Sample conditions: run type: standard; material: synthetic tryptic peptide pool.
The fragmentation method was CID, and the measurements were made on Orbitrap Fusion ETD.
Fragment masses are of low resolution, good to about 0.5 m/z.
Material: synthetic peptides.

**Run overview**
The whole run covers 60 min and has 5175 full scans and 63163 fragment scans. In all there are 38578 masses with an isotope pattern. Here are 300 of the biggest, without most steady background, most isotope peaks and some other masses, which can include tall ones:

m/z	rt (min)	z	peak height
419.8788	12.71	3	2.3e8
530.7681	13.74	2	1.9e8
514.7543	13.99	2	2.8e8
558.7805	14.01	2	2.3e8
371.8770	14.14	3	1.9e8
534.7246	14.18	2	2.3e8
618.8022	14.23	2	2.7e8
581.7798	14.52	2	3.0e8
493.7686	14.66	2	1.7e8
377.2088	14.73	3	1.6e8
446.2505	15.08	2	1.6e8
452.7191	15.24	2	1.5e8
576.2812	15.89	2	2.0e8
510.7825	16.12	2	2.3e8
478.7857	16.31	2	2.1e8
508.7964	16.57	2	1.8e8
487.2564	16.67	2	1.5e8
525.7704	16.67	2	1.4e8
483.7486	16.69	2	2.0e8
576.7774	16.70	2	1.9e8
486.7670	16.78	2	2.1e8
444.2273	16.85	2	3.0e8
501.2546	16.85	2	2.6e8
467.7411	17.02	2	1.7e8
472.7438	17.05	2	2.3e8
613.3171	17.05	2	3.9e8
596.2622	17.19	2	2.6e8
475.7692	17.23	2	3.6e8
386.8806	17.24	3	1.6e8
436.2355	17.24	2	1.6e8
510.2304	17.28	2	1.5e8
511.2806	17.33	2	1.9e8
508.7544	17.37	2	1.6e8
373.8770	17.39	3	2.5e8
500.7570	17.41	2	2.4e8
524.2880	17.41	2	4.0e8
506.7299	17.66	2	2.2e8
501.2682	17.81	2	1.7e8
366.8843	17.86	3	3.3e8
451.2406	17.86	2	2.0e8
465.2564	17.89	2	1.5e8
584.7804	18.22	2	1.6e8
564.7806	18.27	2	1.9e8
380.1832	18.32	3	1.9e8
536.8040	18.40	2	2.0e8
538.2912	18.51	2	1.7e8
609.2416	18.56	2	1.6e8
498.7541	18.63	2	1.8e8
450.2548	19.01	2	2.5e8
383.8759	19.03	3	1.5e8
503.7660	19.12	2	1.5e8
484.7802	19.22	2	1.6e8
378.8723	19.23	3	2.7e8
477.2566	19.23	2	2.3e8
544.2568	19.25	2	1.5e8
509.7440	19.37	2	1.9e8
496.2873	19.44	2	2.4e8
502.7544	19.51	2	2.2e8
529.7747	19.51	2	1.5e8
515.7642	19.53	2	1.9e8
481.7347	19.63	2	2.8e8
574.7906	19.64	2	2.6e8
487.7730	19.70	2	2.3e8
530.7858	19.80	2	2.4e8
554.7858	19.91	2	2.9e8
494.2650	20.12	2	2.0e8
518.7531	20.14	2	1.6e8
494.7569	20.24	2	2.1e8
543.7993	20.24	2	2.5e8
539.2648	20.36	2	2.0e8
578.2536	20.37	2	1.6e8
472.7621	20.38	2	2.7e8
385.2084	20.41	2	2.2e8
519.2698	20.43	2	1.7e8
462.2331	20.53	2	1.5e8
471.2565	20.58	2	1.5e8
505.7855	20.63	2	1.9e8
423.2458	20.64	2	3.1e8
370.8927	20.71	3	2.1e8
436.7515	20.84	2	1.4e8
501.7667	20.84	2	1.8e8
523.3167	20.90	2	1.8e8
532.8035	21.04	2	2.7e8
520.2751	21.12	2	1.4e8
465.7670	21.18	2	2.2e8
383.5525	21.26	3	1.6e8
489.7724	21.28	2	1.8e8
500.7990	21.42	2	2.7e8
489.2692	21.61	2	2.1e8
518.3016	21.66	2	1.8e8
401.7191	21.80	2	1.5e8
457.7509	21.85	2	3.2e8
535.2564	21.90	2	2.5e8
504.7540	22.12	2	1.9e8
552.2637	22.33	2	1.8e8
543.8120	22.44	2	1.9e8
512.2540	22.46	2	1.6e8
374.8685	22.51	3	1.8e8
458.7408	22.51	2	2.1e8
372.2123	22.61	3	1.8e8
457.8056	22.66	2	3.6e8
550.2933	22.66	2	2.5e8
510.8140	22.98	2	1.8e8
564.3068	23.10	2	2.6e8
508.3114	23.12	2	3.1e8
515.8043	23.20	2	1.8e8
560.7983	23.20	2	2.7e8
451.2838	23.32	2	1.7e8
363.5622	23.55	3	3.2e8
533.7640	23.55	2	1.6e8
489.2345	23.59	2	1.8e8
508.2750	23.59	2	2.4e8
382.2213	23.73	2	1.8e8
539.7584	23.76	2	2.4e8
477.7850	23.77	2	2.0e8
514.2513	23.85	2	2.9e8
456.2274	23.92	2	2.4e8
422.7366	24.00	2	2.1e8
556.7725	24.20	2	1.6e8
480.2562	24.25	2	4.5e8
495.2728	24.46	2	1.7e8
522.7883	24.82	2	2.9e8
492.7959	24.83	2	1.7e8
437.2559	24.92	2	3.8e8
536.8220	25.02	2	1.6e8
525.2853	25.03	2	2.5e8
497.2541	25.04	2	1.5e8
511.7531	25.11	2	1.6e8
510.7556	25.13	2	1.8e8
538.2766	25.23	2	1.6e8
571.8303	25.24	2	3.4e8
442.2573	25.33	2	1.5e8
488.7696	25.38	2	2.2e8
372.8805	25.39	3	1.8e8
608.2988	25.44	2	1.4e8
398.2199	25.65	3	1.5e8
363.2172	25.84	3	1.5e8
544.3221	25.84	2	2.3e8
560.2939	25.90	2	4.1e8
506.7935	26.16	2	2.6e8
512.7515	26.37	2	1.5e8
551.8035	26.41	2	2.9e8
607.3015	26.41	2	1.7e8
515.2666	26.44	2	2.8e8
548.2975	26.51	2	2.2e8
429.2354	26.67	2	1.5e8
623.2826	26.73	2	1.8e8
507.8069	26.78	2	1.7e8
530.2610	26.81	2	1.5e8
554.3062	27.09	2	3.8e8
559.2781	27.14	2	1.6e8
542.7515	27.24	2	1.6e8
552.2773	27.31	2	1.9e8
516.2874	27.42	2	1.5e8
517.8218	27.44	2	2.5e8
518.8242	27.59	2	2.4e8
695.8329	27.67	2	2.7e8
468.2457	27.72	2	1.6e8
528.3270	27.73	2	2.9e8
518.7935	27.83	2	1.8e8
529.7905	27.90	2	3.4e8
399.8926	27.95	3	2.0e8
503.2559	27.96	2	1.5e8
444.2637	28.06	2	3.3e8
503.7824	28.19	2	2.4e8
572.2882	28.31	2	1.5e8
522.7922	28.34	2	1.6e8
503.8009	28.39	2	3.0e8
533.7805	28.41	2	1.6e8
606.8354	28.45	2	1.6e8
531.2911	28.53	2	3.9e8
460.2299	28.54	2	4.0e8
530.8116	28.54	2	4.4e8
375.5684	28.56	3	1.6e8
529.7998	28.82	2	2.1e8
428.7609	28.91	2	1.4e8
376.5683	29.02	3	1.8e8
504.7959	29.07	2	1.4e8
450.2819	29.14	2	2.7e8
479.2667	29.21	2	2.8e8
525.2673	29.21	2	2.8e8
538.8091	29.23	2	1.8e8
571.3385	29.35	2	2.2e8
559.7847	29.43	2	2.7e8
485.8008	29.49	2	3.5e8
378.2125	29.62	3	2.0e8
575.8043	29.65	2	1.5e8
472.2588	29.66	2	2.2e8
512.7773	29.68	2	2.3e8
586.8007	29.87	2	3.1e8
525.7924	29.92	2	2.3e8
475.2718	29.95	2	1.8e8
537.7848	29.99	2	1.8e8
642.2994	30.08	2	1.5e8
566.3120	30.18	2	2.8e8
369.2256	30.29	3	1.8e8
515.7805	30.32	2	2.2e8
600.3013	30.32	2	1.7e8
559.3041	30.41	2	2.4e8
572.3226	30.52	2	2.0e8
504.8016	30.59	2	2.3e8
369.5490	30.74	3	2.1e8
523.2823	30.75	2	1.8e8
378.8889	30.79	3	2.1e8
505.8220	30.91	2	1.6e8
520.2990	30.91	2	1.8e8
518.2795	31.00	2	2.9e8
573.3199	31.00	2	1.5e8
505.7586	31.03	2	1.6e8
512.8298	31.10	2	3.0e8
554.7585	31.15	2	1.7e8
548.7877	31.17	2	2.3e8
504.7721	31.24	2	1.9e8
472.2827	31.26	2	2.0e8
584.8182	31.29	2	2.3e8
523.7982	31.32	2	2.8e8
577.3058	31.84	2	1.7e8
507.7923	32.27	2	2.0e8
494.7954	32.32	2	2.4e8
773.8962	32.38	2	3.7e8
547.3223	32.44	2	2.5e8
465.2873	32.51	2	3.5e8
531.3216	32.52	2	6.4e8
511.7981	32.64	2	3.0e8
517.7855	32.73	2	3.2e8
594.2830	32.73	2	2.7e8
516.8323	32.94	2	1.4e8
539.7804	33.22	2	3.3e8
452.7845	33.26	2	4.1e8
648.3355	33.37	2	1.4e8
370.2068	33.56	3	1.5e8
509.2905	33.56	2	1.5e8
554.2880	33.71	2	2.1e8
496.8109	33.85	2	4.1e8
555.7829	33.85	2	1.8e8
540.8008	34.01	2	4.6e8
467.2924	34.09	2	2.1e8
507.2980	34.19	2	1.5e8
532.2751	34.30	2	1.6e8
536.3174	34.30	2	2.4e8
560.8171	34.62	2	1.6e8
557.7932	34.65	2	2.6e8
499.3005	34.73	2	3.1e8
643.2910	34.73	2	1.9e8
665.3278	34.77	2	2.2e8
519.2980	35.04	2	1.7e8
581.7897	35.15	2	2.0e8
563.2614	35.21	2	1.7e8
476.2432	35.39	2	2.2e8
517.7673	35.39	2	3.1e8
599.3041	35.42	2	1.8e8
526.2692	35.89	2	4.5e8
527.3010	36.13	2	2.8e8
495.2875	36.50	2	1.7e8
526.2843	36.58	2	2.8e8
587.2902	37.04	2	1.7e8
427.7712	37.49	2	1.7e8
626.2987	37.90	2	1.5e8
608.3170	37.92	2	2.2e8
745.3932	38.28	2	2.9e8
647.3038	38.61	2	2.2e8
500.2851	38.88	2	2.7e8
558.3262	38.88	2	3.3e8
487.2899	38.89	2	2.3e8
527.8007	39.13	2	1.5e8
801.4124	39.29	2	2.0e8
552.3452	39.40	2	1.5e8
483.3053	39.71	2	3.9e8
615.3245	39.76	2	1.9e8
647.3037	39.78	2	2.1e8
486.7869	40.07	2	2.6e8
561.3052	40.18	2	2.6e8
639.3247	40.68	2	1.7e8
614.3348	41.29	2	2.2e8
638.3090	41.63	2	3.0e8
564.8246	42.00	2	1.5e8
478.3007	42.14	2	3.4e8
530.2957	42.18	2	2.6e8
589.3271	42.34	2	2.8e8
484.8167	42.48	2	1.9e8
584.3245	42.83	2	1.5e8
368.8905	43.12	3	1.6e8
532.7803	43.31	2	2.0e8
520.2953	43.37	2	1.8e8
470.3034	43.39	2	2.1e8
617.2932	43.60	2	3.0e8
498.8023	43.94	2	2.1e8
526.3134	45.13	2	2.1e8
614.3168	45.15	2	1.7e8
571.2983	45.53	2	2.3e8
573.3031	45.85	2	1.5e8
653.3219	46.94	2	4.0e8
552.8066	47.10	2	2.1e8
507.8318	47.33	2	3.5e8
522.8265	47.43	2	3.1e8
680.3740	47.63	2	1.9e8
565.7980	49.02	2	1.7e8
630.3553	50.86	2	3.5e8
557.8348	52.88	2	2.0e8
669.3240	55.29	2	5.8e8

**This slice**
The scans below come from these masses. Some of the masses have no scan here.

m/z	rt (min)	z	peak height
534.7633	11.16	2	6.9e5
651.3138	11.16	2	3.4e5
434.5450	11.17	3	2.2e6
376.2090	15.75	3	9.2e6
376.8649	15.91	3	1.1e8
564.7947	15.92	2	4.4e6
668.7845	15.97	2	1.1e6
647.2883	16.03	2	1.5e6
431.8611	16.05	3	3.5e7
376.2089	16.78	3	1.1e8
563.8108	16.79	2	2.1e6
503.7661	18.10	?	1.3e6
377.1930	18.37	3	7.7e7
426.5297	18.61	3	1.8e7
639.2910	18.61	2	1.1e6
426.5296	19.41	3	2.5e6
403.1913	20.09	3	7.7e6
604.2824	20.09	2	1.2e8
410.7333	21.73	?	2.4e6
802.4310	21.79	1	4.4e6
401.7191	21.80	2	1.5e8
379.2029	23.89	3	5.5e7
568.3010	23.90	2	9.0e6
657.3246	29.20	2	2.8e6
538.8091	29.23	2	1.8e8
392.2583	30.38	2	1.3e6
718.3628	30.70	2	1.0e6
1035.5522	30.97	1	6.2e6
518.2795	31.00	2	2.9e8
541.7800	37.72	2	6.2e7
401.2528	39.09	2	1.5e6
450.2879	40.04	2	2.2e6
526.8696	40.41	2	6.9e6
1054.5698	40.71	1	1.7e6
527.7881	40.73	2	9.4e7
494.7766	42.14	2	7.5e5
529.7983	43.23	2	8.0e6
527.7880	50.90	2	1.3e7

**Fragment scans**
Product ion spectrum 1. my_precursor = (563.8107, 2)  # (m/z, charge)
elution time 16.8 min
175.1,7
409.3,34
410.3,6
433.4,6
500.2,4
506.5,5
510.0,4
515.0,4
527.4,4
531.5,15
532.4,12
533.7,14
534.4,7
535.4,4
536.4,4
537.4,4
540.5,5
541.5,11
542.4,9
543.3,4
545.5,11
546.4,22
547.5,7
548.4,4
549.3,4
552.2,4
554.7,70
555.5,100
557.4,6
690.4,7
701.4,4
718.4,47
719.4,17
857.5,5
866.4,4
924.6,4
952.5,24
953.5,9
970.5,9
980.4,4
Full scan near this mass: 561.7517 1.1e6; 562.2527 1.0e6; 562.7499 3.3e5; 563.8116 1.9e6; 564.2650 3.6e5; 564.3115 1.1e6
Best match: RLYVGEPHR
Certainty: 99%
Annotation:
m/z 175.1: y1+
m/z 409.3: y3+
m/z 857.5: y7+
m/z 970.5: y8+
m/z 433.4: b3+
m/z 718.4: b6+
m/z 952.5: b8+
m/z 701.4: b6-NH3+
m/z 690.4: a6+
m/z 924.6: a8+
m/z 554.7: precursor-H2O++
m/z 410.3: y3+ iso1
m/z 719.4: b6+ iso1

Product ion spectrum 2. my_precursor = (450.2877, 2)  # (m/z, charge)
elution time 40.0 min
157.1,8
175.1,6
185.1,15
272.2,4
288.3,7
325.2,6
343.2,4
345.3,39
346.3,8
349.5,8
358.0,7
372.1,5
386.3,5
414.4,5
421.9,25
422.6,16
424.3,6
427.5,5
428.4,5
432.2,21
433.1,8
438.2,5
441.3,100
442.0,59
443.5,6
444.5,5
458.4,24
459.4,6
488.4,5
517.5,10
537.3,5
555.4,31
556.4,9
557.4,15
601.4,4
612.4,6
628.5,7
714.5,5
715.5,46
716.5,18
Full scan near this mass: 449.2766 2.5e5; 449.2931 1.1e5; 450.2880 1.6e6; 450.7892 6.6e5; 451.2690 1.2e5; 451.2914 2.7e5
Best match: ALSLGLGLR
Certainty: 99%
Annotation:
m/z 175.1: y1+
m/z 288.3: y2+
m/z 345.3: y3+
m/z 458.4: y4+
m/z 628.5: y6+
m/z 715.5: y7+
m/z 185.1: b2+
m/z 272.2: b3+
m/z 555.4: b6+
m/z 612.4: b7+
m/z 424.3: b5-H2O+
m/z 537.3: b6-H2O+
m/z 157.1: a2+ or y1-H2O+
m/z 441.3: precursor-H2O++
m/z 459.4: y4+ iso1
m/z 556.4: b6+ iso1
m/z 716.5: y7+ iso1

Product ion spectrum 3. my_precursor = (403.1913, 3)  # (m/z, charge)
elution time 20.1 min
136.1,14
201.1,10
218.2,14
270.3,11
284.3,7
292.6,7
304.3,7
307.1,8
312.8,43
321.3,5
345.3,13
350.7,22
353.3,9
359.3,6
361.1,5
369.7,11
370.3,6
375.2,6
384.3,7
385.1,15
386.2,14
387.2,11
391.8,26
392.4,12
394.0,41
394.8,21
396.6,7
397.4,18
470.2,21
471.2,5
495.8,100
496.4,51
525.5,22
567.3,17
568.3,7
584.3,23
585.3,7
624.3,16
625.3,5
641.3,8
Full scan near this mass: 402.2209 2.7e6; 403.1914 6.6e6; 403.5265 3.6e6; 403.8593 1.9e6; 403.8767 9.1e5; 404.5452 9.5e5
Best match: KFQYGNYC[Carbamidomethyl]K
Certainty: 95%
Annotation:
m/z 307.1: y2+
m/z 470.2: y3+
m/z 584.3: y4+
m/z 292.6: y4++
m/z 641.3: y5+
m/z 321.3: y5++
m/z 567.3: b4+
m/z 312.8: b5++
m/z 369.7: b6++
m/z 624.3: b5+ or y5-NH3+
m/z 397.4: precursor-H2O+++
m/z 136.1: imm Y
m/z 471.2: y3+ iso1
m/z 568.3: b4+ iso1
m/z 585.3: y4+ iso1

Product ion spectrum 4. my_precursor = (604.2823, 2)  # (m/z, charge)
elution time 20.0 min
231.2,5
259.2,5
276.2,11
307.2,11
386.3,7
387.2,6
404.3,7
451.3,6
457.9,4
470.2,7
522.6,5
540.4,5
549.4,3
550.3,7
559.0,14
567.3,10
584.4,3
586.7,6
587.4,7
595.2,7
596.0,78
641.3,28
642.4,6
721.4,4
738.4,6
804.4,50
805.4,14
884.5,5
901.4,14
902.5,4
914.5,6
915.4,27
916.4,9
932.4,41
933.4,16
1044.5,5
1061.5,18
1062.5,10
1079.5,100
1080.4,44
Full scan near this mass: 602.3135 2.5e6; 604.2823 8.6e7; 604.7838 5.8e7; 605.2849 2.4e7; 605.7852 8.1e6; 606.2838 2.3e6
The same neutral mass as scan 3, in a different charge state and at about the same time. Shared peaks include that scan's b4+, y2+, y3+, y4+ and y5+.
Best match: KFQYGNYC[Carbamidomethyl]K
Certainty: 99%
Annotation:
m/z 307.2: y2+
m/z 470.2: y3+
m/z 584.4: y4+
m/z 641.3: y5+
m/z 804.4: y6+
m/z 932.4: y7+
m/z 1079.5: y8+
m/z 540.4: y8++
m/z 276.2: b2+
m/z 404.3: b3+
m/z 567.3: b4+
m/z 738.4: b6+
m/z 901.4: b7+
m/z 451.3: b7++
m/z 1061.5: b8+
m/z 914.5: y7-H2O+
m/z 915.4: y7-NH3+
m/z 259.2: b2-NH3+
m/z 386.3: b3-H2O+
m/z 549.4: b4-H2O+
m/z 550.3: b4-NH3+
m/z 721.4: b6-NH3+
m/z 884.5: b7-NH3+
m/z 1044.5: b8-NH3+
m/z 642.4: y5+ iso1
m/z 805.4: y6+ iso1
m/z 902.5: b7+ iso1
m/z 916.4: y7-NH3+ iso1
m/z 933.4: y7+ iso1
m/z 1080.4: y8+ iso1

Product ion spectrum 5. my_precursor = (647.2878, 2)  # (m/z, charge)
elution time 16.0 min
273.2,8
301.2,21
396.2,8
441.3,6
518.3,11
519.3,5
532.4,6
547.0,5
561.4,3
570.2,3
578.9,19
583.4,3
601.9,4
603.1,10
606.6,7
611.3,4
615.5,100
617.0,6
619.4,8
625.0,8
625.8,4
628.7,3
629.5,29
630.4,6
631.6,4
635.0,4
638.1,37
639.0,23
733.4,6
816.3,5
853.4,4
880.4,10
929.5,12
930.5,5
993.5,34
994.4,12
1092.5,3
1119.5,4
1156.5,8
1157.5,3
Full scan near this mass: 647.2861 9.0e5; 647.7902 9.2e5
Best match: HYLM[Oxidation]YEHER
Certainty: 99%
Annotation:
m/z 441.3: y3+
m/z 570.2: y4+
m/z 733.4: y5+
m/z 880.4: y6+
m/z 993.5: y7+
m/z 1156.5: y8+
m/z 578.9: y8++
m/z 301.2: b2+
m/z 561.4: b4+
m/z 853.4: b6+
m/z 1119.5: b8+
m/z 396.2: b3-H2O+
m/z 273.2: a2+
m/z 638.1: precursor-H2O++
m/z 994.4: y7+ iso1
m/z 1157.5: y8+ iso1

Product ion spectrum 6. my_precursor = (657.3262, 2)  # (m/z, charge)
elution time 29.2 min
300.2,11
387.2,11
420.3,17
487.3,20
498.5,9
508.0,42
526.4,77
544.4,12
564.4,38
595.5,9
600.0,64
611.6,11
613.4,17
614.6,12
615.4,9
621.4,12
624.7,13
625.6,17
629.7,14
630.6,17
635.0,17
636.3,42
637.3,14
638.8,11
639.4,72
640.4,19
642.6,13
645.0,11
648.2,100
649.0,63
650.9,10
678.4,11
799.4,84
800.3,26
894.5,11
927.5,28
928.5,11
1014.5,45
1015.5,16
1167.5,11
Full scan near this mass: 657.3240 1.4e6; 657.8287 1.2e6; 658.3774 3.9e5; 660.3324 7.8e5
Best match: DALSKYSEC[Carbamidomethyl]LK
Certainty: 99%
Annotation:
m/z 420.3: y3+
m/z 636.3: y5+
m/z 799.4: y6+
m/z 927.5: y7+
m/z 1014.5: y8+
m/z 508.0: y8++
m/z 564.4: y9++
m/z 600.0: y10++
m/z 300.2: b3+
m/z 387.2: b4+
m/z 678.4: b6+
m/z 894.5: b8+
m/z 1167.5: b10+
m/z 487.3: a5+
m/z 648.2: precursor-H2O++
m/z 637.3: y5+ iso1
m/z 800.3: y6+ iso1
m/z 928.5: y7+ iso1
m/z 1015.5: y8+ iso1

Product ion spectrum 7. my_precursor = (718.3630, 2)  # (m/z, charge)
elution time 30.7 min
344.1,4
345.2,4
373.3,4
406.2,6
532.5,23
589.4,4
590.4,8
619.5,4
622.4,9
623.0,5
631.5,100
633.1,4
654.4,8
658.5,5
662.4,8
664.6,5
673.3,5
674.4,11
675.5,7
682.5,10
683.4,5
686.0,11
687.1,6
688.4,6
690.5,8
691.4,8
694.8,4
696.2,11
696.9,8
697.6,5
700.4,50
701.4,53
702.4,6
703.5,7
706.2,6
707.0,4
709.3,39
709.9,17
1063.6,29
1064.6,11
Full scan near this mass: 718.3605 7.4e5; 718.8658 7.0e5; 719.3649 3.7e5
Best match: SSPTPQFSVVGSSR
Certainty: 90%
Annotation:
m/z 406.2: y4+
m/z 1063.6: y10+
m/z 532.5: y10++
m/z 631.5: y12++
m/z 373.3: b4+
m/z 673.3: y7-H2O+
m/z 674.4: y7-NH3+
m/z 622.4: y12-H2O++
m/z 709.3: precursor-H2O++
m/z 1064.6: y10+ iso1

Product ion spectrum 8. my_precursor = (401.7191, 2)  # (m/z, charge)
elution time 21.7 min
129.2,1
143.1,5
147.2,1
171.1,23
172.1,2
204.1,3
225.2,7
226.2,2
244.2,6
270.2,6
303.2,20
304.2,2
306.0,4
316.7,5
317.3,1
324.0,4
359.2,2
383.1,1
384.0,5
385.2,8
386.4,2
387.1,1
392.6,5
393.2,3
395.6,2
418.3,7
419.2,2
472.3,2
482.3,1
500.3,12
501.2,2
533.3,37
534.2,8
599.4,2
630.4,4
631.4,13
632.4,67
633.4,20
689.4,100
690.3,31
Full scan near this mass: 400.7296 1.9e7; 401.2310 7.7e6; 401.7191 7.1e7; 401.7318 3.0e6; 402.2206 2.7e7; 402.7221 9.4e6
Best match: IGVDDVGK
Certainty: 99%
Annotation:
m/z 204.1: y2+
m/z 303.2: y3+
m/z 418.3: y4+
m/z 533.3: y5+
m/z 632.4: y6+
m/z 316.7: y6++
m/z 689.4: y7+
m/z 171.1: b2+
m/z 270.2: b3+
m/z 385.2: b4+
m/z 500.3: b5+
m/z 143.1: a2+
m/z 386.4: b4+ iso1
m/z 419.2: y4+ iso1
m/z 501.2: b5+ iso1
m/z 534.2: y5+ iso1
m/z 633.4: y6+ iso1
m/z 690.3: y7+ iso1

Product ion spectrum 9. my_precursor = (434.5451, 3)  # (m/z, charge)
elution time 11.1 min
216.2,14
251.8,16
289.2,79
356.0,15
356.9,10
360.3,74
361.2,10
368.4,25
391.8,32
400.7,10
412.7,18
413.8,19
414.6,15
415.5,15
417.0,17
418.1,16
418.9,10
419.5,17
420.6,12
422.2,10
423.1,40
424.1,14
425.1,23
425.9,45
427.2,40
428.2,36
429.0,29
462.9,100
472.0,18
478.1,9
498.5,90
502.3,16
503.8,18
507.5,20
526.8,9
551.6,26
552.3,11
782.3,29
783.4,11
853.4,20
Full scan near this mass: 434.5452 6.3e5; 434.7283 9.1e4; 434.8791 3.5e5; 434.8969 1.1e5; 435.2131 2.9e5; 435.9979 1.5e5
Best match: EAGARDEAAAAGGR
Certainty: 90%
Annotation:
m/z 289.2: y3+
m/z 360.3: y4+
m/z 216.2: y5++
m/z 502.3: y6+
m/z 251.8: y6++
m/z 551.6: y12++
m/z 472.0: b10++
m/z 507.5: b11++
m/z 782.3: b8-H2O+
m/z 853.4: b9-H2O+
m/z 462.9: b10-H2O++
m/z 498.5: b11-H2O++
m/z 526.8: b12-H2O++
m/z 391.8: y13+++ or b8-H2O++
m/z 361.2: y4+ iso1
m/z 783.4: b8-H2O+ iso1

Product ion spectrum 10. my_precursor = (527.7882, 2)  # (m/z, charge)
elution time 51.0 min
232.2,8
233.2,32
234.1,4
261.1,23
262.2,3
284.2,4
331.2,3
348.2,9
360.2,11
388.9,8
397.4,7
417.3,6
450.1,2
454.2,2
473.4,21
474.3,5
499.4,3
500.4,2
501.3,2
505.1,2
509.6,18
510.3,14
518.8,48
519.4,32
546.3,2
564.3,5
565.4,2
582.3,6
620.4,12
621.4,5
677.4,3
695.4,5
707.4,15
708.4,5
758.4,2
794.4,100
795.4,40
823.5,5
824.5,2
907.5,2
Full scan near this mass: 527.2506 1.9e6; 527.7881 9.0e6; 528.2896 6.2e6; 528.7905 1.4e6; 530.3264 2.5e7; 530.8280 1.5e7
Best match: FLSSFLQGR
Certainty: 99%
Annotation:
m/z 232.2: y2+
m/z 360.2: y3+
m/z 473.4: y4+
m/z 620.4: y5+
m/z 707.4: y6+
m/z 794.4: y7+
m/z 907.5: y8+
m/z 261.1: b2+
m/z 348.2: b3+
m/z 582.3: b5+
m/z 695.4: b6+
m/z 823.5: b7+
m/z 417.3: b4-H2O+
m/z 564.3: b5-H2O+
m/z 677.4: b6-H2O+
m/z 233.2: a2+
m/z 518.8: precursor-H2O++
m/z 474.3: y4+ iso1
m/z 565.4: b5-H2O+ iso1
m/z 621.4: y5+ iso1
m/z 708.4: y6+ iso1
m/z 795.4: y7+ iso1
m/z 824.5: b7+ iso1

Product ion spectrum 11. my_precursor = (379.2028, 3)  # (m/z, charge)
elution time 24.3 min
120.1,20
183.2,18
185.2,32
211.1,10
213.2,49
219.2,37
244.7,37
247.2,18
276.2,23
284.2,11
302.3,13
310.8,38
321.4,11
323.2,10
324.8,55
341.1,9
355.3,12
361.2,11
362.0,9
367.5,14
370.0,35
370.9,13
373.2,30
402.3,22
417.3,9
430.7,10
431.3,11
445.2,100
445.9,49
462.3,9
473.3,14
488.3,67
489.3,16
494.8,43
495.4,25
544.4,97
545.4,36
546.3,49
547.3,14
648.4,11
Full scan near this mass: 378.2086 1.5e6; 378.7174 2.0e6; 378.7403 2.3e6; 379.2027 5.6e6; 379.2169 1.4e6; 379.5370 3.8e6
Best match: FVKLC[Carbamidomethyl]PDTR
Certainty: 99%
Annotation:
m/z 276.2: y2+
m/z 445.2: y7++
m/z 494.8: y8++
m/z 247.2: b2+
m/z 430.7: b7++
m/z 219.2: a2+
m/z 244.7: y4++ or b4++
m/z 324.8: y5++ or b5++
m/z 488.3: y4+ or b4+
m/z 648.4: b5+ or y5+
m/z 120.1: imm F

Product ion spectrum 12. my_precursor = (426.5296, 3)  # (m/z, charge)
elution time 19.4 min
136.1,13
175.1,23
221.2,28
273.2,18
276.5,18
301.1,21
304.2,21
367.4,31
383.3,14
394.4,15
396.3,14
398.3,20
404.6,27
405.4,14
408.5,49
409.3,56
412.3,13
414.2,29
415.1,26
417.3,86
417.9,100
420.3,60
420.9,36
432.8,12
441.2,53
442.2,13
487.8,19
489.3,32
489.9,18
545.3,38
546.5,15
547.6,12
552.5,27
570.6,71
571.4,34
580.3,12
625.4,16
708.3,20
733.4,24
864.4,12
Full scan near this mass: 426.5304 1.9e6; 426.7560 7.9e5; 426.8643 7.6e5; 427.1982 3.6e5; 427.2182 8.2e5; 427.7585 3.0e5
Compared with scan 5, the neutral mass is about 15.99 Da lighter. The peaks in common include that scan's b2+, y3+ and y5+. Moved by the same mass, divided by the ion's charge: scan 5's b4+ to 545.3, y6+ to 864.4, y8++ to 570.6.
Best match: HYLMYEHER
Certainty: 99%
Annotation:
m/z 175.1: y1+
m/z 304.2: y2+
m/z 441.2: y3+
m/z 221.2: y3++
m/z 733.4: y5+
m/z 367.4: y5++
m/z 864.4: y6+
m/z 432.8: y6++
m/z 489.3: y7++
m/z 570.6: y8++
m/z 301.1: b2+
m/z 414.2: b3+
m/z 545.3: b4+
m/z 708.3: b5+
m/z 487.8: b7++
m/z 552.5: b8++
m/z 396.3: b3-H2O+
m/z 273.2: a2+ or b4++
m/z 420.9: precursor-H2O+++
m/z 136.1: imm Y
m/z 442.2: y3+ iso1
m/z 546.5: b4+ iso1

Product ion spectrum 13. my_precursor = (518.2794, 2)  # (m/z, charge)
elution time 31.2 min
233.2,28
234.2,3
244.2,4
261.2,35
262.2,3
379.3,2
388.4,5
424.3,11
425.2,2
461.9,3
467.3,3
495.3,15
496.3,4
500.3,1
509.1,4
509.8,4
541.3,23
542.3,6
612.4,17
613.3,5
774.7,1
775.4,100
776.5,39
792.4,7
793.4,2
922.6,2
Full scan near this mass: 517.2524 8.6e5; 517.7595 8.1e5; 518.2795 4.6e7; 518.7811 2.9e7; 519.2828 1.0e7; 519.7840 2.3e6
Best match: LFYAPAEPK
Certainty: 99%
Annotation:
m/z 244.2: y2+
m/z 541.3: y5+
m/z 612.4: y6+
m/z 775.4: y7+
m/z 388.4: y7++
m/z 922.6: y8+
m/z 461.9: y8++
m/z 261.2: b2+
m/z 424.3: b3+
m/z 495.3: b4+
m/z 792.4: b7+
m/z 379.3: y7-H2O++
m/z 233.2: a2+
m/z 467.3: a4+
m/z 425.2: b3+ iso1
m/z 496.3: b4+ iso1
m/z 542.3: y5+ iso1
m/z 613.3: y6+ iso1
m/z 776.5: y7+ iso1
m/z 793.4: b7+ iso1

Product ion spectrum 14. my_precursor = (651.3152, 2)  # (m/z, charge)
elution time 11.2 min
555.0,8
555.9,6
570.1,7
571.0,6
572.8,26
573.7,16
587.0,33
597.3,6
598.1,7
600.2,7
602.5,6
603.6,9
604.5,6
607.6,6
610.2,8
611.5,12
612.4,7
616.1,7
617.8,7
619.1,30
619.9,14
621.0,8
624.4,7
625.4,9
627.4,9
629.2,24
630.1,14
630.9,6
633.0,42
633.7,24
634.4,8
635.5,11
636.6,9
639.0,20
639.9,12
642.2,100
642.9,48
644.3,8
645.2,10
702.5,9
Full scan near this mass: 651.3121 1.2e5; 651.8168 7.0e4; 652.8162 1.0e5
Best match: EAGARDEAAAAGGR
Certainty: 60%
Annotation:
m/z 702.5: y8+
m/z 587.0: y13++
m/z 600.2: b6+
m/z 642.2: precursor-H2O++

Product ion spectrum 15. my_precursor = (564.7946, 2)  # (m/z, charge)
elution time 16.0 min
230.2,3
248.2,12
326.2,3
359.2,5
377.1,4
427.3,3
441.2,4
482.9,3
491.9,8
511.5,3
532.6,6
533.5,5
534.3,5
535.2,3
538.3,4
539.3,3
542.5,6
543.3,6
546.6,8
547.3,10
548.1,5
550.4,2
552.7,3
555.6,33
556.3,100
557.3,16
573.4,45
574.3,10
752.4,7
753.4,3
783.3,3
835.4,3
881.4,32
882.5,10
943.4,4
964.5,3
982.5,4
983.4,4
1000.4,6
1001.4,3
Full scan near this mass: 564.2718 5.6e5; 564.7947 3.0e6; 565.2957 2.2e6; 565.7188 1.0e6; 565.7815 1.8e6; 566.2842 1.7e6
Best match: HRFDPVETK
Certainty: 99%
Annotation:
m/z 248.2: y2+
m/z 573.4: y5+
m/z 835.4: y7+
m/z 441.2: b3+
m/z 752.4: b6+
m/z 881.4: b7+
m/z 982.5: b8+
m/z 491.9: b8++
m/z 359.2: y3-H2O+
m/z 538.3: b4-H2O+
m/z 964.5: b8-H2O+
m/z 555.6: precursor-H2O++
m/z 574.3: y5+ iso1
m/z 753.4: b6+ iso1
m/z 882.5: b7+ iso1

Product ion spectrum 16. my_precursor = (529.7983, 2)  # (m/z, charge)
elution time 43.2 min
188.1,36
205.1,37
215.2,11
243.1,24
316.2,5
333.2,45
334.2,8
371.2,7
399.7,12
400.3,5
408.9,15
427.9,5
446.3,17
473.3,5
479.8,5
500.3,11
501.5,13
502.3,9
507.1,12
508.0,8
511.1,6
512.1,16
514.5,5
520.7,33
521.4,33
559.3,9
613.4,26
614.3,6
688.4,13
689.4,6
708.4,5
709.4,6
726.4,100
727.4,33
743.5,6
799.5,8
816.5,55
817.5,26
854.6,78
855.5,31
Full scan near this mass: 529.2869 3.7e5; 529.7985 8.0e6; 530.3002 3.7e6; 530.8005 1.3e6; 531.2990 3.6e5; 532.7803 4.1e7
Best match: LEQELLKW
Certainty: 99%
Annotation:
m/z 205.1: y1+
m/z 333.2: y2+
m/z 446.3: y3+
m/z 559.3: y4+
m/z 688.4: y5+
m/z 816.5: y6+
m/z 408.9: y6++
m/z 473.3: y7++
m/z 243.1: b2+
m/z 371.2: b3+
m/z 500.3: b4+
m/z 613.4: b5+
m/z 726.4: b6+
m/z 854.6: b7+
m/z 427.9: b7++
m/z 316.2: y2-NH3+
m/z 799.5: y6-NH3+
m/z 708.4: b6-H2O+
m/z 709.4: b6-NH3+
m/z 215.2: a2+
m/z 520.7: precursor-H2O++
m/z 614.3: b5+ iso1
m/z 689.4: y5+ iso1
m/z 727.4: b6+ iso1
m/z 817.5: y6+ iso1
m/z 855.5: b7+ iso1

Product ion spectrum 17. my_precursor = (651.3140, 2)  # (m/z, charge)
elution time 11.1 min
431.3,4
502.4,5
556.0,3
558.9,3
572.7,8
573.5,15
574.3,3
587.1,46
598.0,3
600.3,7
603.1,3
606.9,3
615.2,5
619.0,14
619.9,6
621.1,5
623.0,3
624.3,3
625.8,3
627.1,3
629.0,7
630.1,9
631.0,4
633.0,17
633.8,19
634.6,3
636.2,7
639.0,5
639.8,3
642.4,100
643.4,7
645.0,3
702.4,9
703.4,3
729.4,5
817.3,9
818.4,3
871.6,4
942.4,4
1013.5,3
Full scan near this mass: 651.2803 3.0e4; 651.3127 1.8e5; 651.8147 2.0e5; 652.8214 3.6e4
Best match: EAGARDEAAAAGGR
Certainty: 99%
Annotation:
m/z 431.3: y5+
m/z 502.4: y6+
m/z 573.5: y7+
m/z 702.4: y8+
m/z 817.3: y9+
m/z 587.1: y13++
m/z 600.3: b6+
m/z 729.4: b7+
m/z 871.6: b9+
m/z 942.4: b10+
m/z 1013.5: b11+
m/z 642.4: precursor-H2O++
m/z 574.3: y7+ iso1
m/z 703.4: y8+ iso1
m/z 818.4: y9+ iso1

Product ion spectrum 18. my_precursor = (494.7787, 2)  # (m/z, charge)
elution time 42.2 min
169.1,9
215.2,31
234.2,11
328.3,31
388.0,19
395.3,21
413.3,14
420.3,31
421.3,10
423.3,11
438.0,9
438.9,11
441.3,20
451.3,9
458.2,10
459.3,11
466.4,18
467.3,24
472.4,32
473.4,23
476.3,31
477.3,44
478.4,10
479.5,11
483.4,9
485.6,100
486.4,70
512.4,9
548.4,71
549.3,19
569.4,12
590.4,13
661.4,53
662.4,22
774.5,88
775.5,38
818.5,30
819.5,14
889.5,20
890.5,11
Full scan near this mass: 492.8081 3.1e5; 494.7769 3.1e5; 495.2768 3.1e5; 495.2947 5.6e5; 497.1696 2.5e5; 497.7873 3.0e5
Best match: VDLLQWSK
Certainty: 99%
Annotation:
m/z 234.2: y2+
m/z 420.3: y3+
m/z 548.4: y4+
m/z 661.4: y5+
m/z 774.5: y6+
m/z 388.0: y6++
m/z 889.5: y7+
m/z 215.2: b2+
m/z 328.3: b3+
m/z 441.3: b4+
m/z 569.4: b5+
m/z 423.3: b4-H2O+
m/z 485.6: precursor-H2O++
m/z 421.3: y3+ iso1
m/z 549.3: y4+ iso1
m/z 662.4: y5+ iso1
m/z 775.5: y6+ iso1
m/z 890.5: y7+ iso1

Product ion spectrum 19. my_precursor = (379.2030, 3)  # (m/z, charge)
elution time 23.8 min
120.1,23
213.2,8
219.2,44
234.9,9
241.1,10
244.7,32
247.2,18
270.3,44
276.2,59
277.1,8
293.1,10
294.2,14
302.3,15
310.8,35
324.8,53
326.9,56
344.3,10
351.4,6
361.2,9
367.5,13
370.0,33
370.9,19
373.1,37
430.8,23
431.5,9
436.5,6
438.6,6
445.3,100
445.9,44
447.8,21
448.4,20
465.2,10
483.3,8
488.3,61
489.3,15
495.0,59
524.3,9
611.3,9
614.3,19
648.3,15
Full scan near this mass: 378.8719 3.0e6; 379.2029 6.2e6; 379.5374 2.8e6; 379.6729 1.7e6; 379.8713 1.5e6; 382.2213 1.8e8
Same precursor as scan 11. The peaks in common include that scan's b2+, b7++, y2+, y7++ and y8++.
Best match: FVKLC[Carbamidomethyl]PDTR
Certainty: 99%
Annotation:
m/z 276.2: y2+
m/z 445.3: y7++
m/z 495.0: y8++
m/z 247.2: b2+
m/z 430.8: b7++
m/z 436.5: y7-H2O++
m/z 219.2: a2+
m/z 244.7: y4++ or b4++
m/z 324.8: y5++ or b5++
m/z 488.3: y4+ or b4+
m/z 648.3: b5+ or y5+
m/z 120.1: imm F

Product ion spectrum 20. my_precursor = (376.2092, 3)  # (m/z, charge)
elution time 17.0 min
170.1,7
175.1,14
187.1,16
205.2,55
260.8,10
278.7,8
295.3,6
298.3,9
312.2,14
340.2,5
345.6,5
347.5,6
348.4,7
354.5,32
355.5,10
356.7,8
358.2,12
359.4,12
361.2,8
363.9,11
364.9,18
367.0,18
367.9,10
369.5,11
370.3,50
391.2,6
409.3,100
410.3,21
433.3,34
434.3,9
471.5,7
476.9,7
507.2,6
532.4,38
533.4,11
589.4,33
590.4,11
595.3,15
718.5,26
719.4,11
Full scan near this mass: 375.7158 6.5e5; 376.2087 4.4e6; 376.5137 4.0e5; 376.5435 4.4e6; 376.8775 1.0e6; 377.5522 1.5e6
The same neutral mass as scan 1, in a different charge state and at about the same time. Shared peaks include that scan's b3+, b6+, y1+ and y3+.
Best match: RLYVGEPHR
Certainty: 99%
Annotation:
m/z 175.1: y1+
m/z 312.2: y2+
m/z 409.3: y3+
m/z 205.2: y3++
m/z 595.3: y5+
m/z 298.3: y5++
m/z 433.3: b3+
m/z 532.4: b4+
m/z 589.4: b5+
m/z 718.5: b6+
m/z 391.2: y3-H2O+
m/z 260.8: y4-H2O++
m/z 370.3: precursor-H2O+++
m/z 410.3: y3+ iso1
m/z 434.3: b3+ iso1
m/z 533.4: b4+ iso1
m/z 590.4: b5+ iso1
m/z 719.4: b6+ iso1

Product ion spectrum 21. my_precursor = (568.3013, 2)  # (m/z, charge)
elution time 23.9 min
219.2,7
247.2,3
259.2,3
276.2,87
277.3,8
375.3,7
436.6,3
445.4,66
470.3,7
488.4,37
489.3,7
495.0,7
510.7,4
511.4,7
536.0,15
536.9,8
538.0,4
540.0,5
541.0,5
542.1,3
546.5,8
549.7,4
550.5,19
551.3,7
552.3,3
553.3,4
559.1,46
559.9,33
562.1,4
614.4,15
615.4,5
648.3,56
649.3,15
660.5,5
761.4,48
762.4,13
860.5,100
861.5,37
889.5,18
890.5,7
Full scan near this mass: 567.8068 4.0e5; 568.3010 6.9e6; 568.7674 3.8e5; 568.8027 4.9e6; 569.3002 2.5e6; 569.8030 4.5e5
The same neutral mass as scan 19, at another charge and at about the same time. The peaks in common include that scan's b2+, y2+, y7++ and y8++.
Best match: FVKLC[Carbamidomethyl]PDTR
Certainty: 99%
Annotation:
m/z 276.2: y2+
m/z 648.3: y5+
m/z 761.4: y6+
m/z 889.5: y7+
m/z 445.4: y7++
m/z 495.0: y8++
m/z 247.2: b2+
m/z 375.3: b3+
m/z 860.5: b7+
m/z 259.2: y2-NH3+
m/z 219.2: a2+
m/z 488.4: b4+ or y4+
m/z 559.1: precursor-H2O++
m/z 649.3: y5+ iso1
m/z 762.4: y6+ iso1
m/z 861.5: b7+ iso1
m/z 890.5: y7+ iso1

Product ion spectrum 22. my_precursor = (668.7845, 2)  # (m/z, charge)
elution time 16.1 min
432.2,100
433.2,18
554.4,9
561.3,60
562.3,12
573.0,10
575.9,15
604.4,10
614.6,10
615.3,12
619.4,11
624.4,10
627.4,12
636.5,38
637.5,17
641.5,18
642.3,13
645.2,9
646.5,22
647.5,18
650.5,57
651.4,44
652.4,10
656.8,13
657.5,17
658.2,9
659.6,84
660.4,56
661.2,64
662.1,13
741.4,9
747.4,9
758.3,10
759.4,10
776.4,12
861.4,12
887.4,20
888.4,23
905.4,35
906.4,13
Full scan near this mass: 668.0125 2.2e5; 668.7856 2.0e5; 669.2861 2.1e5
Best match: VSEC[Carbamidomethyl]NSVEPC[Carbamidomethyl]R
Certainty: 99%
Annotation:
m/z 432.2: y3+
m/z 561.3: y4+
m/z 660.4: y5+
m/z 747.4: y6+
m/z 861.4: y7+
m/z 575.9: y9++
m/z 619.4: y10++
m/z 776.4: b7+
m/z 905.4: b8+
m/z 758.3: b7-H2O+
m/z 887.4: b8-H2O+
m/z 888.4: b8-NH3+
m/z 659.6: precursor-H2O++
m/z 433.2: y3+ iso1
m/z 562.3: y4+ iso1
m/z 906.4: b8+ iso1

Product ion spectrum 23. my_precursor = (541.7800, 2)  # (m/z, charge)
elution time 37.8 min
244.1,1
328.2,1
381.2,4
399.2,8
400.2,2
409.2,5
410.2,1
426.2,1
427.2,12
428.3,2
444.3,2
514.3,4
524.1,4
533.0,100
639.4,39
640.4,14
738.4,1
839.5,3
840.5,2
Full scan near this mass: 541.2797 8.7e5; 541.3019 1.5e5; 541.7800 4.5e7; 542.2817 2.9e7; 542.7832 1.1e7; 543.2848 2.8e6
Best match: QDTVPFTFK
Certainty: 90%
Annotation:
m/z 639.4: y5+
m/z 839.5: y7+
m/z 444.3: b4+
m/z 328.2: b3-NH3+
m/z 426.2: b4-H2O+
m/z 427.2: b4-NH3+
m/z 533.0: precursor-H2O++
m/z 428.3: b4-NH3+ iso1
m/z 640.4: y5+ iso1
m/z 840.5: y7+ iso1

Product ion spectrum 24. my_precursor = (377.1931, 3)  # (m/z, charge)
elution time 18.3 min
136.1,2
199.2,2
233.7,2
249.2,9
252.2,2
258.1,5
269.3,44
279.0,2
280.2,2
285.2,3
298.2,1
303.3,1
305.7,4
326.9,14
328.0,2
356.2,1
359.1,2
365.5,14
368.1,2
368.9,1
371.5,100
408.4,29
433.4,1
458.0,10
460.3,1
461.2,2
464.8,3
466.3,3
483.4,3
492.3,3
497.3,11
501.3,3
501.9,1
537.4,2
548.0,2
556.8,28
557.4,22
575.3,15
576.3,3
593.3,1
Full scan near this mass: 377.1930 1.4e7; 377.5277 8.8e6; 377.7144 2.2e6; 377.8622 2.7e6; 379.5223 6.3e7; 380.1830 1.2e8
Best match: QSVYDAYRK
Certainty: 99%
Annotation:
m/z 466.3: y3+
m/z 269.3: y4++
m/z 326.9: y5++
m/z 408.4: y6++
m/z 458.0: y7++
m/z 305.7: y7+++
m/z 501.3: y8++
m/z 285.2: y2-H2O+
m/z 575.3: b5-H2O+
m/z 483.4: b8-H2O++
m/z 371.5: precursor-H2O+++

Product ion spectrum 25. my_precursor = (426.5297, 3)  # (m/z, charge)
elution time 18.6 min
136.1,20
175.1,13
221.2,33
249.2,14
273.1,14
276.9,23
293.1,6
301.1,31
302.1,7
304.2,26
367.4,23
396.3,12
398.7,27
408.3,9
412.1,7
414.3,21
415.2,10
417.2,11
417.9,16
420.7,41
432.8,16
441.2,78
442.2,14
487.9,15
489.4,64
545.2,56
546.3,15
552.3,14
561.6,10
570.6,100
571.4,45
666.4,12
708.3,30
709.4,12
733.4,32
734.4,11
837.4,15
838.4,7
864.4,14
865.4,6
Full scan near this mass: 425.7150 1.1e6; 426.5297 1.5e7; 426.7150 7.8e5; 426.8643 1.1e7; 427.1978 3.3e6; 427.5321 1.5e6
The same precursor as scan 12. The peaks in common include scan 12's y3+, y3++, y5+, y5++, y6+, y6++, y7++ and y8++.
Best match: HYLMYEHER
Certainty: 99%
Annotation:
m/z 175.1: y1+
m/z 304.2: y2+
m/z 441.2: y3+
m/z 221.2: y3++
m/z 733.4: y5+
m/z 367.4: y5++
m/z 864.4: y6+
m/z 432.8: y6++
m/z 489.4: y7++
m/z 570.6: y8++
m/z 301.1: b2+
m/z 414.3: b3+
m/z 545.2: b4+
m/z 708.3: b5+
m/z 837.4: b6+
m/z 487.9: b7++
m/z 276.9: y4-H2O++
m/z 396.3: b3-H2O+
m/z 273.1: a2+ or b4++
m/z 552.3: b8++ or y4-H2O+
m/z 420.7: precursor-H2O+++
m/z 136.1: imm Y
m/z 442.2: y3+ iso1
m/z 546.3: b4+ iso1
m/z 709.4: b5+ iso1
m/z 734.4: y5+ iso1
m/z 838.4: b6+ iso1
m/z 865.4: y6+ iso1

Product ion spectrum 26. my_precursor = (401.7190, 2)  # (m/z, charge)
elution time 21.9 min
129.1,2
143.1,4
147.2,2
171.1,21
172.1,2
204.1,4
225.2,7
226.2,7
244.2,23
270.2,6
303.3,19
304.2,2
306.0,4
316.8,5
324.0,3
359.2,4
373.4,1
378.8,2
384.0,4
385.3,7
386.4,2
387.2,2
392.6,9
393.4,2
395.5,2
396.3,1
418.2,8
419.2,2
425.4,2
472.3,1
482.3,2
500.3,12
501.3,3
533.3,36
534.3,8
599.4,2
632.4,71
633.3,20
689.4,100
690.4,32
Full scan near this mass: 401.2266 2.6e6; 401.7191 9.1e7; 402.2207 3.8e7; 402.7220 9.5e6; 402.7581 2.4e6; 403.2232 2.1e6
The same precursor as scan 8 and at about the same time. Shared peaks include that scan's b5+, y2+, y3+, y4+, y5+, y6+, y6++ and y7+.
Best match: IGVDDVGK
Certainty: 99%
Annotation:
m/z 147.2: y1+
m/z 204.1: y2+
m/z 303.3: y3+
m/z 418.2: y4+
m/z 533.3: y5+
m/z 632.4: y6+
m/z 316.8: y6++
m/z 689.4: y7+
m/z 171.1: b2+
m/z 270.2: b3+
m/z 385.3: b4+
m/z 500.3: b5+
m/z 599.4: b6+
m/z 129.1: y1-H2O+
m/z 482.3: b5-H2O+
m/z 143.1: a2+
m/z 392.6: precursor-H2O++
m/z 386.4: b4+ iso1
m/z 419.2: y4+ iso1
m/z 501.3: b5+ iso1
m/z 534.3: y5+ iso1
m/z 633.3: y6+ iso1
m/z 690.4: y7+ iso1

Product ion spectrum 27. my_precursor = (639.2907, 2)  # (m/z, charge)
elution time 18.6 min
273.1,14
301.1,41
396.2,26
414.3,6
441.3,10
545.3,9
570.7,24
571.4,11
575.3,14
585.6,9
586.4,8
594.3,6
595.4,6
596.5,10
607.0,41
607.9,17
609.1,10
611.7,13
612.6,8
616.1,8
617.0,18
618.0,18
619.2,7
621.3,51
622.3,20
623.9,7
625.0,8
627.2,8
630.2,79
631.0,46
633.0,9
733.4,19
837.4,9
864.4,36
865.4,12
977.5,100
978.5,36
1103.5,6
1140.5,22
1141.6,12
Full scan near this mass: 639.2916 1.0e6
Same neutral mass as scan 12, at another charge. Shared peaks include scan 12's b2+, b3+, b4+, y3+, y5+ and y6+.
Best match: HYLMYEHER
Certainty: 99%
Annotation:
m/z 441.3: y3+
m/z 733.4: y5+
m/z 864.4: y6+
m/z 977.5: y7+
m/z 1140.5: y8+
m/z 301.1: b2+
m/z 414.3: b3+
m/z 545.3: b4+
m/z 837.4: b6+
m/z 1103.5: b8+
m/z 396.2: b3-H2O+
m/z 273.1: a2+
m/z 630.2: precursor-H2O++
m/z 865.4: y6+ iso1
m/z 978.5: y7+ iso1
m/z 1141.6: y8+ iso1

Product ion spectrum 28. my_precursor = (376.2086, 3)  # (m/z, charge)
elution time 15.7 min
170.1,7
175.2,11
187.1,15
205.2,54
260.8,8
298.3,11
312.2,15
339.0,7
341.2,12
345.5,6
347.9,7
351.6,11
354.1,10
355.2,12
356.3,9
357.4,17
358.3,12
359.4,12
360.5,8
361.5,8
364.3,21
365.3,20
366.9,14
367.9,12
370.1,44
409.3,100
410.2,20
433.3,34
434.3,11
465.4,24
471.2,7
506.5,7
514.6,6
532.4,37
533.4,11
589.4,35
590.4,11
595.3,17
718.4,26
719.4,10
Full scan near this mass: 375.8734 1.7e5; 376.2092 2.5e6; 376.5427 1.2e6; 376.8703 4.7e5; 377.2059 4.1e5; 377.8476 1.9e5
The same precursor as scan 20. Recurring here: that scan's b5+, b6+, y1+, y2+, y3+, y3++, y5+ and y5++.
Best match: RLYVGEPHR
Certainty: 99%
Annotation:
m/z 175.2: y1+
m/z 312.2: y2+
m/z 409.3: y3+
m/z 205.2: y3++
m/z 595.3: y5+
m/z 298.3: y5++
m/z 347.9: y6++
m/z 433.3: b3+
m/z 532.4: b4+
m/z 589.4: b5+
m/z 718.4: b6+
m/z 260.8: y4-H2O++
m/z 370.1: precursor-H2O+++
m/z 410.2: y3+ iso1
m/z 434.3: b3+ iso1
m/z 533.4: b4+ iso1
m/z 590.4: b5+ iso1
m/z 719.4: b6+ iso1

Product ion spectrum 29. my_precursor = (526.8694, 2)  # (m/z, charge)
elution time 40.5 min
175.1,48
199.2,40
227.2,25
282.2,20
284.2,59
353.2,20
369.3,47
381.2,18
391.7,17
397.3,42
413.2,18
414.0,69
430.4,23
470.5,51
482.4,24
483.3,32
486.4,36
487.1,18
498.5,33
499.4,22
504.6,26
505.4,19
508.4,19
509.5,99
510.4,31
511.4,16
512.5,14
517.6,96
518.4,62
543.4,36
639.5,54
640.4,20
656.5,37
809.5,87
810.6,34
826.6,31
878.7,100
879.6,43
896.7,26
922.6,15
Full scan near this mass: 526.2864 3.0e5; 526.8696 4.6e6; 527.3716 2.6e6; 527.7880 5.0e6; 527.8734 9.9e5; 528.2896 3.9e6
Best match: ILGLIIVRR
Certainty: 99%
Annotation:
m/z 175.1: y1+
m/z 430.4: y3+
m/z 543.4: y4+
m/z 656.5: y5+
m/z 826.6: y7+
m/z 414.0: y7++
m/z 470.5: y8++
m/z 227.2: b2+
m/z 284.2: b3+
m/z 397.3: b4+
m/z 878.7: b8+
m/z 413.2: y3-NH3+
m/z 922.6: y8-NH3+
m/z 199.2: a2+
m/z 482.4: a5+
m/z 517.6: precursor-H2O++
m/z 879.6: b8+ iso1

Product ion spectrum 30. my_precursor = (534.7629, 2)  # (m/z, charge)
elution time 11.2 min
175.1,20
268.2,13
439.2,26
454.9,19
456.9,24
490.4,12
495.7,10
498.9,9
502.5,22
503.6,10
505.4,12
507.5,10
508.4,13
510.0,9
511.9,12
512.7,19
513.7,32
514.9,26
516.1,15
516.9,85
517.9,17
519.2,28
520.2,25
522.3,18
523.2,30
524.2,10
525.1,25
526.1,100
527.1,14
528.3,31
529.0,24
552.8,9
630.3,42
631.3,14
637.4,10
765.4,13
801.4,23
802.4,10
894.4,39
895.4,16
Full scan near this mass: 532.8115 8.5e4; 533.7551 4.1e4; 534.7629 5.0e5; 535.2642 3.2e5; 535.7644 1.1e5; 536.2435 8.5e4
Best match: [Gln->pyro-Glu]-QRGNPTQER
Certainty: 99%
Annotation:
m/z 175.1: y1+
m/z 630.3: y5+
m/z 801.4: y7+
m/z 268.2: b2+
m/z 439.2: b4+
m/z 637.4: b6+
m/z 765.4: b7+
m/z 894.4: b8+
m/z 519.2: b5-NH3+
m/z 526.1: precursor-H2O++
m/z 631.3: y5+ iso1
m/z 802.4: y7+ iso1
m/z 895.4: b8+ iso1

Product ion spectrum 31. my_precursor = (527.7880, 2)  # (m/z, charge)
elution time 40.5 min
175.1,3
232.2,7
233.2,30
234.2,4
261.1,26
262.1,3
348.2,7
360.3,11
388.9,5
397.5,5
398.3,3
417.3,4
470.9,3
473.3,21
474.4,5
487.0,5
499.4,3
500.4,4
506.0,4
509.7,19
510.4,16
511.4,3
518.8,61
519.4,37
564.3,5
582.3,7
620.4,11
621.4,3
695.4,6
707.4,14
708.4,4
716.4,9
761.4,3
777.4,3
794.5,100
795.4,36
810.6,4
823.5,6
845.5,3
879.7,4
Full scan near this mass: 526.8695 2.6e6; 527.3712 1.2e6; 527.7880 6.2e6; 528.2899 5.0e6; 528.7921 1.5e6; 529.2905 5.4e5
Same precursor as scan 10, but 10 min earlier. Recurring here: scan 10's b6+, b7+, y2+, y3+, y4+, y5+, y6+ and y7+.
Best match: FLSSFLQGR
Certainty: 99%
Annotation:
m/z 175.1: y1+
m/z 232.2: y2+
m/z 360.3: y3+
m/z 473.3: y4+
m/z 620.4: y5+
m/z 707.4: y6+
m/z 794.5: y7+
m/z 261.1: b2+
m/z 348.2: b3+
m/z 582.3: b5+
m/z 695.4: b6+
m/z 823.5: b7+
m/z 777.4: y7-NH3+
m/z 417.3: b4-H2O+
m/z 564.3: b5-H2O+
m/z 233.2: a2+
m/z 518.8: precursor-H2O++
m/z 474.4: y4+ iso1
m/z 621.4: y5+ iso1
m/z 708.4: y6+ iso1
m/z 795.4: y7+ iso1

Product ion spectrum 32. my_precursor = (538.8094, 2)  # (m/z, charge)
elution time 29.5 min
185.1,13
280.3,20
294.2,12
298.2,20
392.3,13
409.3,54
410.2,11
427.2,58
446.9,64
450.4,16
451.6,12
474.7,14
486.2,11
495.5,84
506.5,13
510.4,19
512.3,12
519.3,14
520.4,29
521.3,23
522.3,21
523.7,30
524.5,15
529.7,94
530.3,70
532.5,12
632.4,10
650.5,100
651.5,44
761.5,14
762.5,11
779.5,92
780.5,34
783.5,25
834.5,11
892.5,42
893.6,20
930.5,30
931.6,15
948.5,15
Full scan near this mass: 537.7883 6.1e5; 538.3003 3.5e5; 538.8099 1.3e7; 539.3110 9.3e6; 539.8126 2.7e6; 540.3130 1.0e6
Best match: SPLEISRFK
Certainty: 98%
Annotation:
m/z 294.2: y2+
m/z 450.4: y3+
m/z 650.5: y5+
m/z 779.5: y6+
m/z 892.5: y7+
m/z 446.9: y7++
m/z 495.5: y8++
m/z 185.1: b2+
m/z 298.2: b3+
m/z 427.2: b4+
m/z 783.5: b7+
m/z 392.3: b7++
m/z 930.5: b8+
m/z 519.3: y4-H2O+
m/z 632.4: y5-H2O+
m/z 761.5: y6-H2O+
m/z 280.3: b3-H2O+
m/z 409.3: b4-H2O+
m/z 529.7: precursor-H2O++
m/z 410.2: b4-H2O+ iso1
m/z 651.5: y5+ iso1
m/z 780.5: y6+ iso1
m/z 893.6: y7+ iso1
m/z 931.6: b8+ iso1

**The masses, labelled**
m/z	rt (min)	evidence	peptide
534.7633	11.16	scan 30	[Gln->pyro-Glu]-QRGNPTQER
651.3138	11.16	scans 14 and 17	EAGARDEAAAAGGR
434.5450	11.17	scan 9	EAGARDEAAAAGGR
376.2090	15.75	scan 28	RLYVGEPHR
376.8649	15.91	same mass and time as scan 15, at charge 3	HRFDPVETK
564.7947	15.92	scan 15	HRFDPVETK
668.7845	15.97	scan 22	VSEC[Carbamidomethyl]NSVEPC[Carbamidomethyl]R
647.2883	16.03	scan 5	HYLM[Oxidation]YEHER
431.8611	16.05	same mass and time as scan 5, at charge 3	HYLM[Oxidation]YEHER
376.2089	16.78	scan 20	RLYVGEPHR
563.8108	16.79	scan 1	RLYVGEPHR
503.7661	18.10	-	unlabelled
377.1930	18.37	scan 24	QSVYDAYRK
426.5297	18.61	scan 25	HYLMYEHER
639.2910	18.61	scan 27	HYLMYEHER
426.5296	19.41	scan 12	HYLMYEHER
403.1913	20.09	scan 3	KFQYGNYC[Carbamidomethyl]K
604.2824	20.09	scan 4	KFQYGNYC[Carbamidomethyl]K
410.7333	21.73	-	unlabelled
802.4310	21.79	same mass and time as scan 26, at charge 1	IGVDDVGK
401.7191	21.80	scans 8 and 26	IGVDDVGK
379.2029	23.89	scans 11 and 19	FVKLC[Carbamidomethyl]PDTR
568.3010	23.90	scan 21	FVKLC[Carbamidomethyl]PDTR
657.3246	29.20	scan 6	DALSKYSEC[Carbamidomethyl]LK
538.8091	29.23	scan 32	SPLEISRFK
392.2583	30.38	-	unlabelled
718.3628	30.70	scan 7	SSPTPQFSVVGSSR
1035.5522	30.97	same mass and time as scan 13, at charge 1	LFYAPAEPK
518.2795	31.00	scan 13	LFYAPAEPK
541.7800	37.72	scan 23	QDTVPFTFK
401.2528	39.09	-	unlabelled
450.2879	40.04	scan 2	ALSLGLGLR
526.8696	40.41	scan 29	ILGLIIVRR
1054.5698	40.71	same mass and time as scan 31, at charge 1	FLSSFLQGR
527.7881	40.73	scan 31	FLSSFLQGR
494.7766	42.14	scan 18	VDLLQWSK
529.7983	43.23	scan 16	LEQELLKW
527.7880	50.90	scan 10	FLSSFLQGR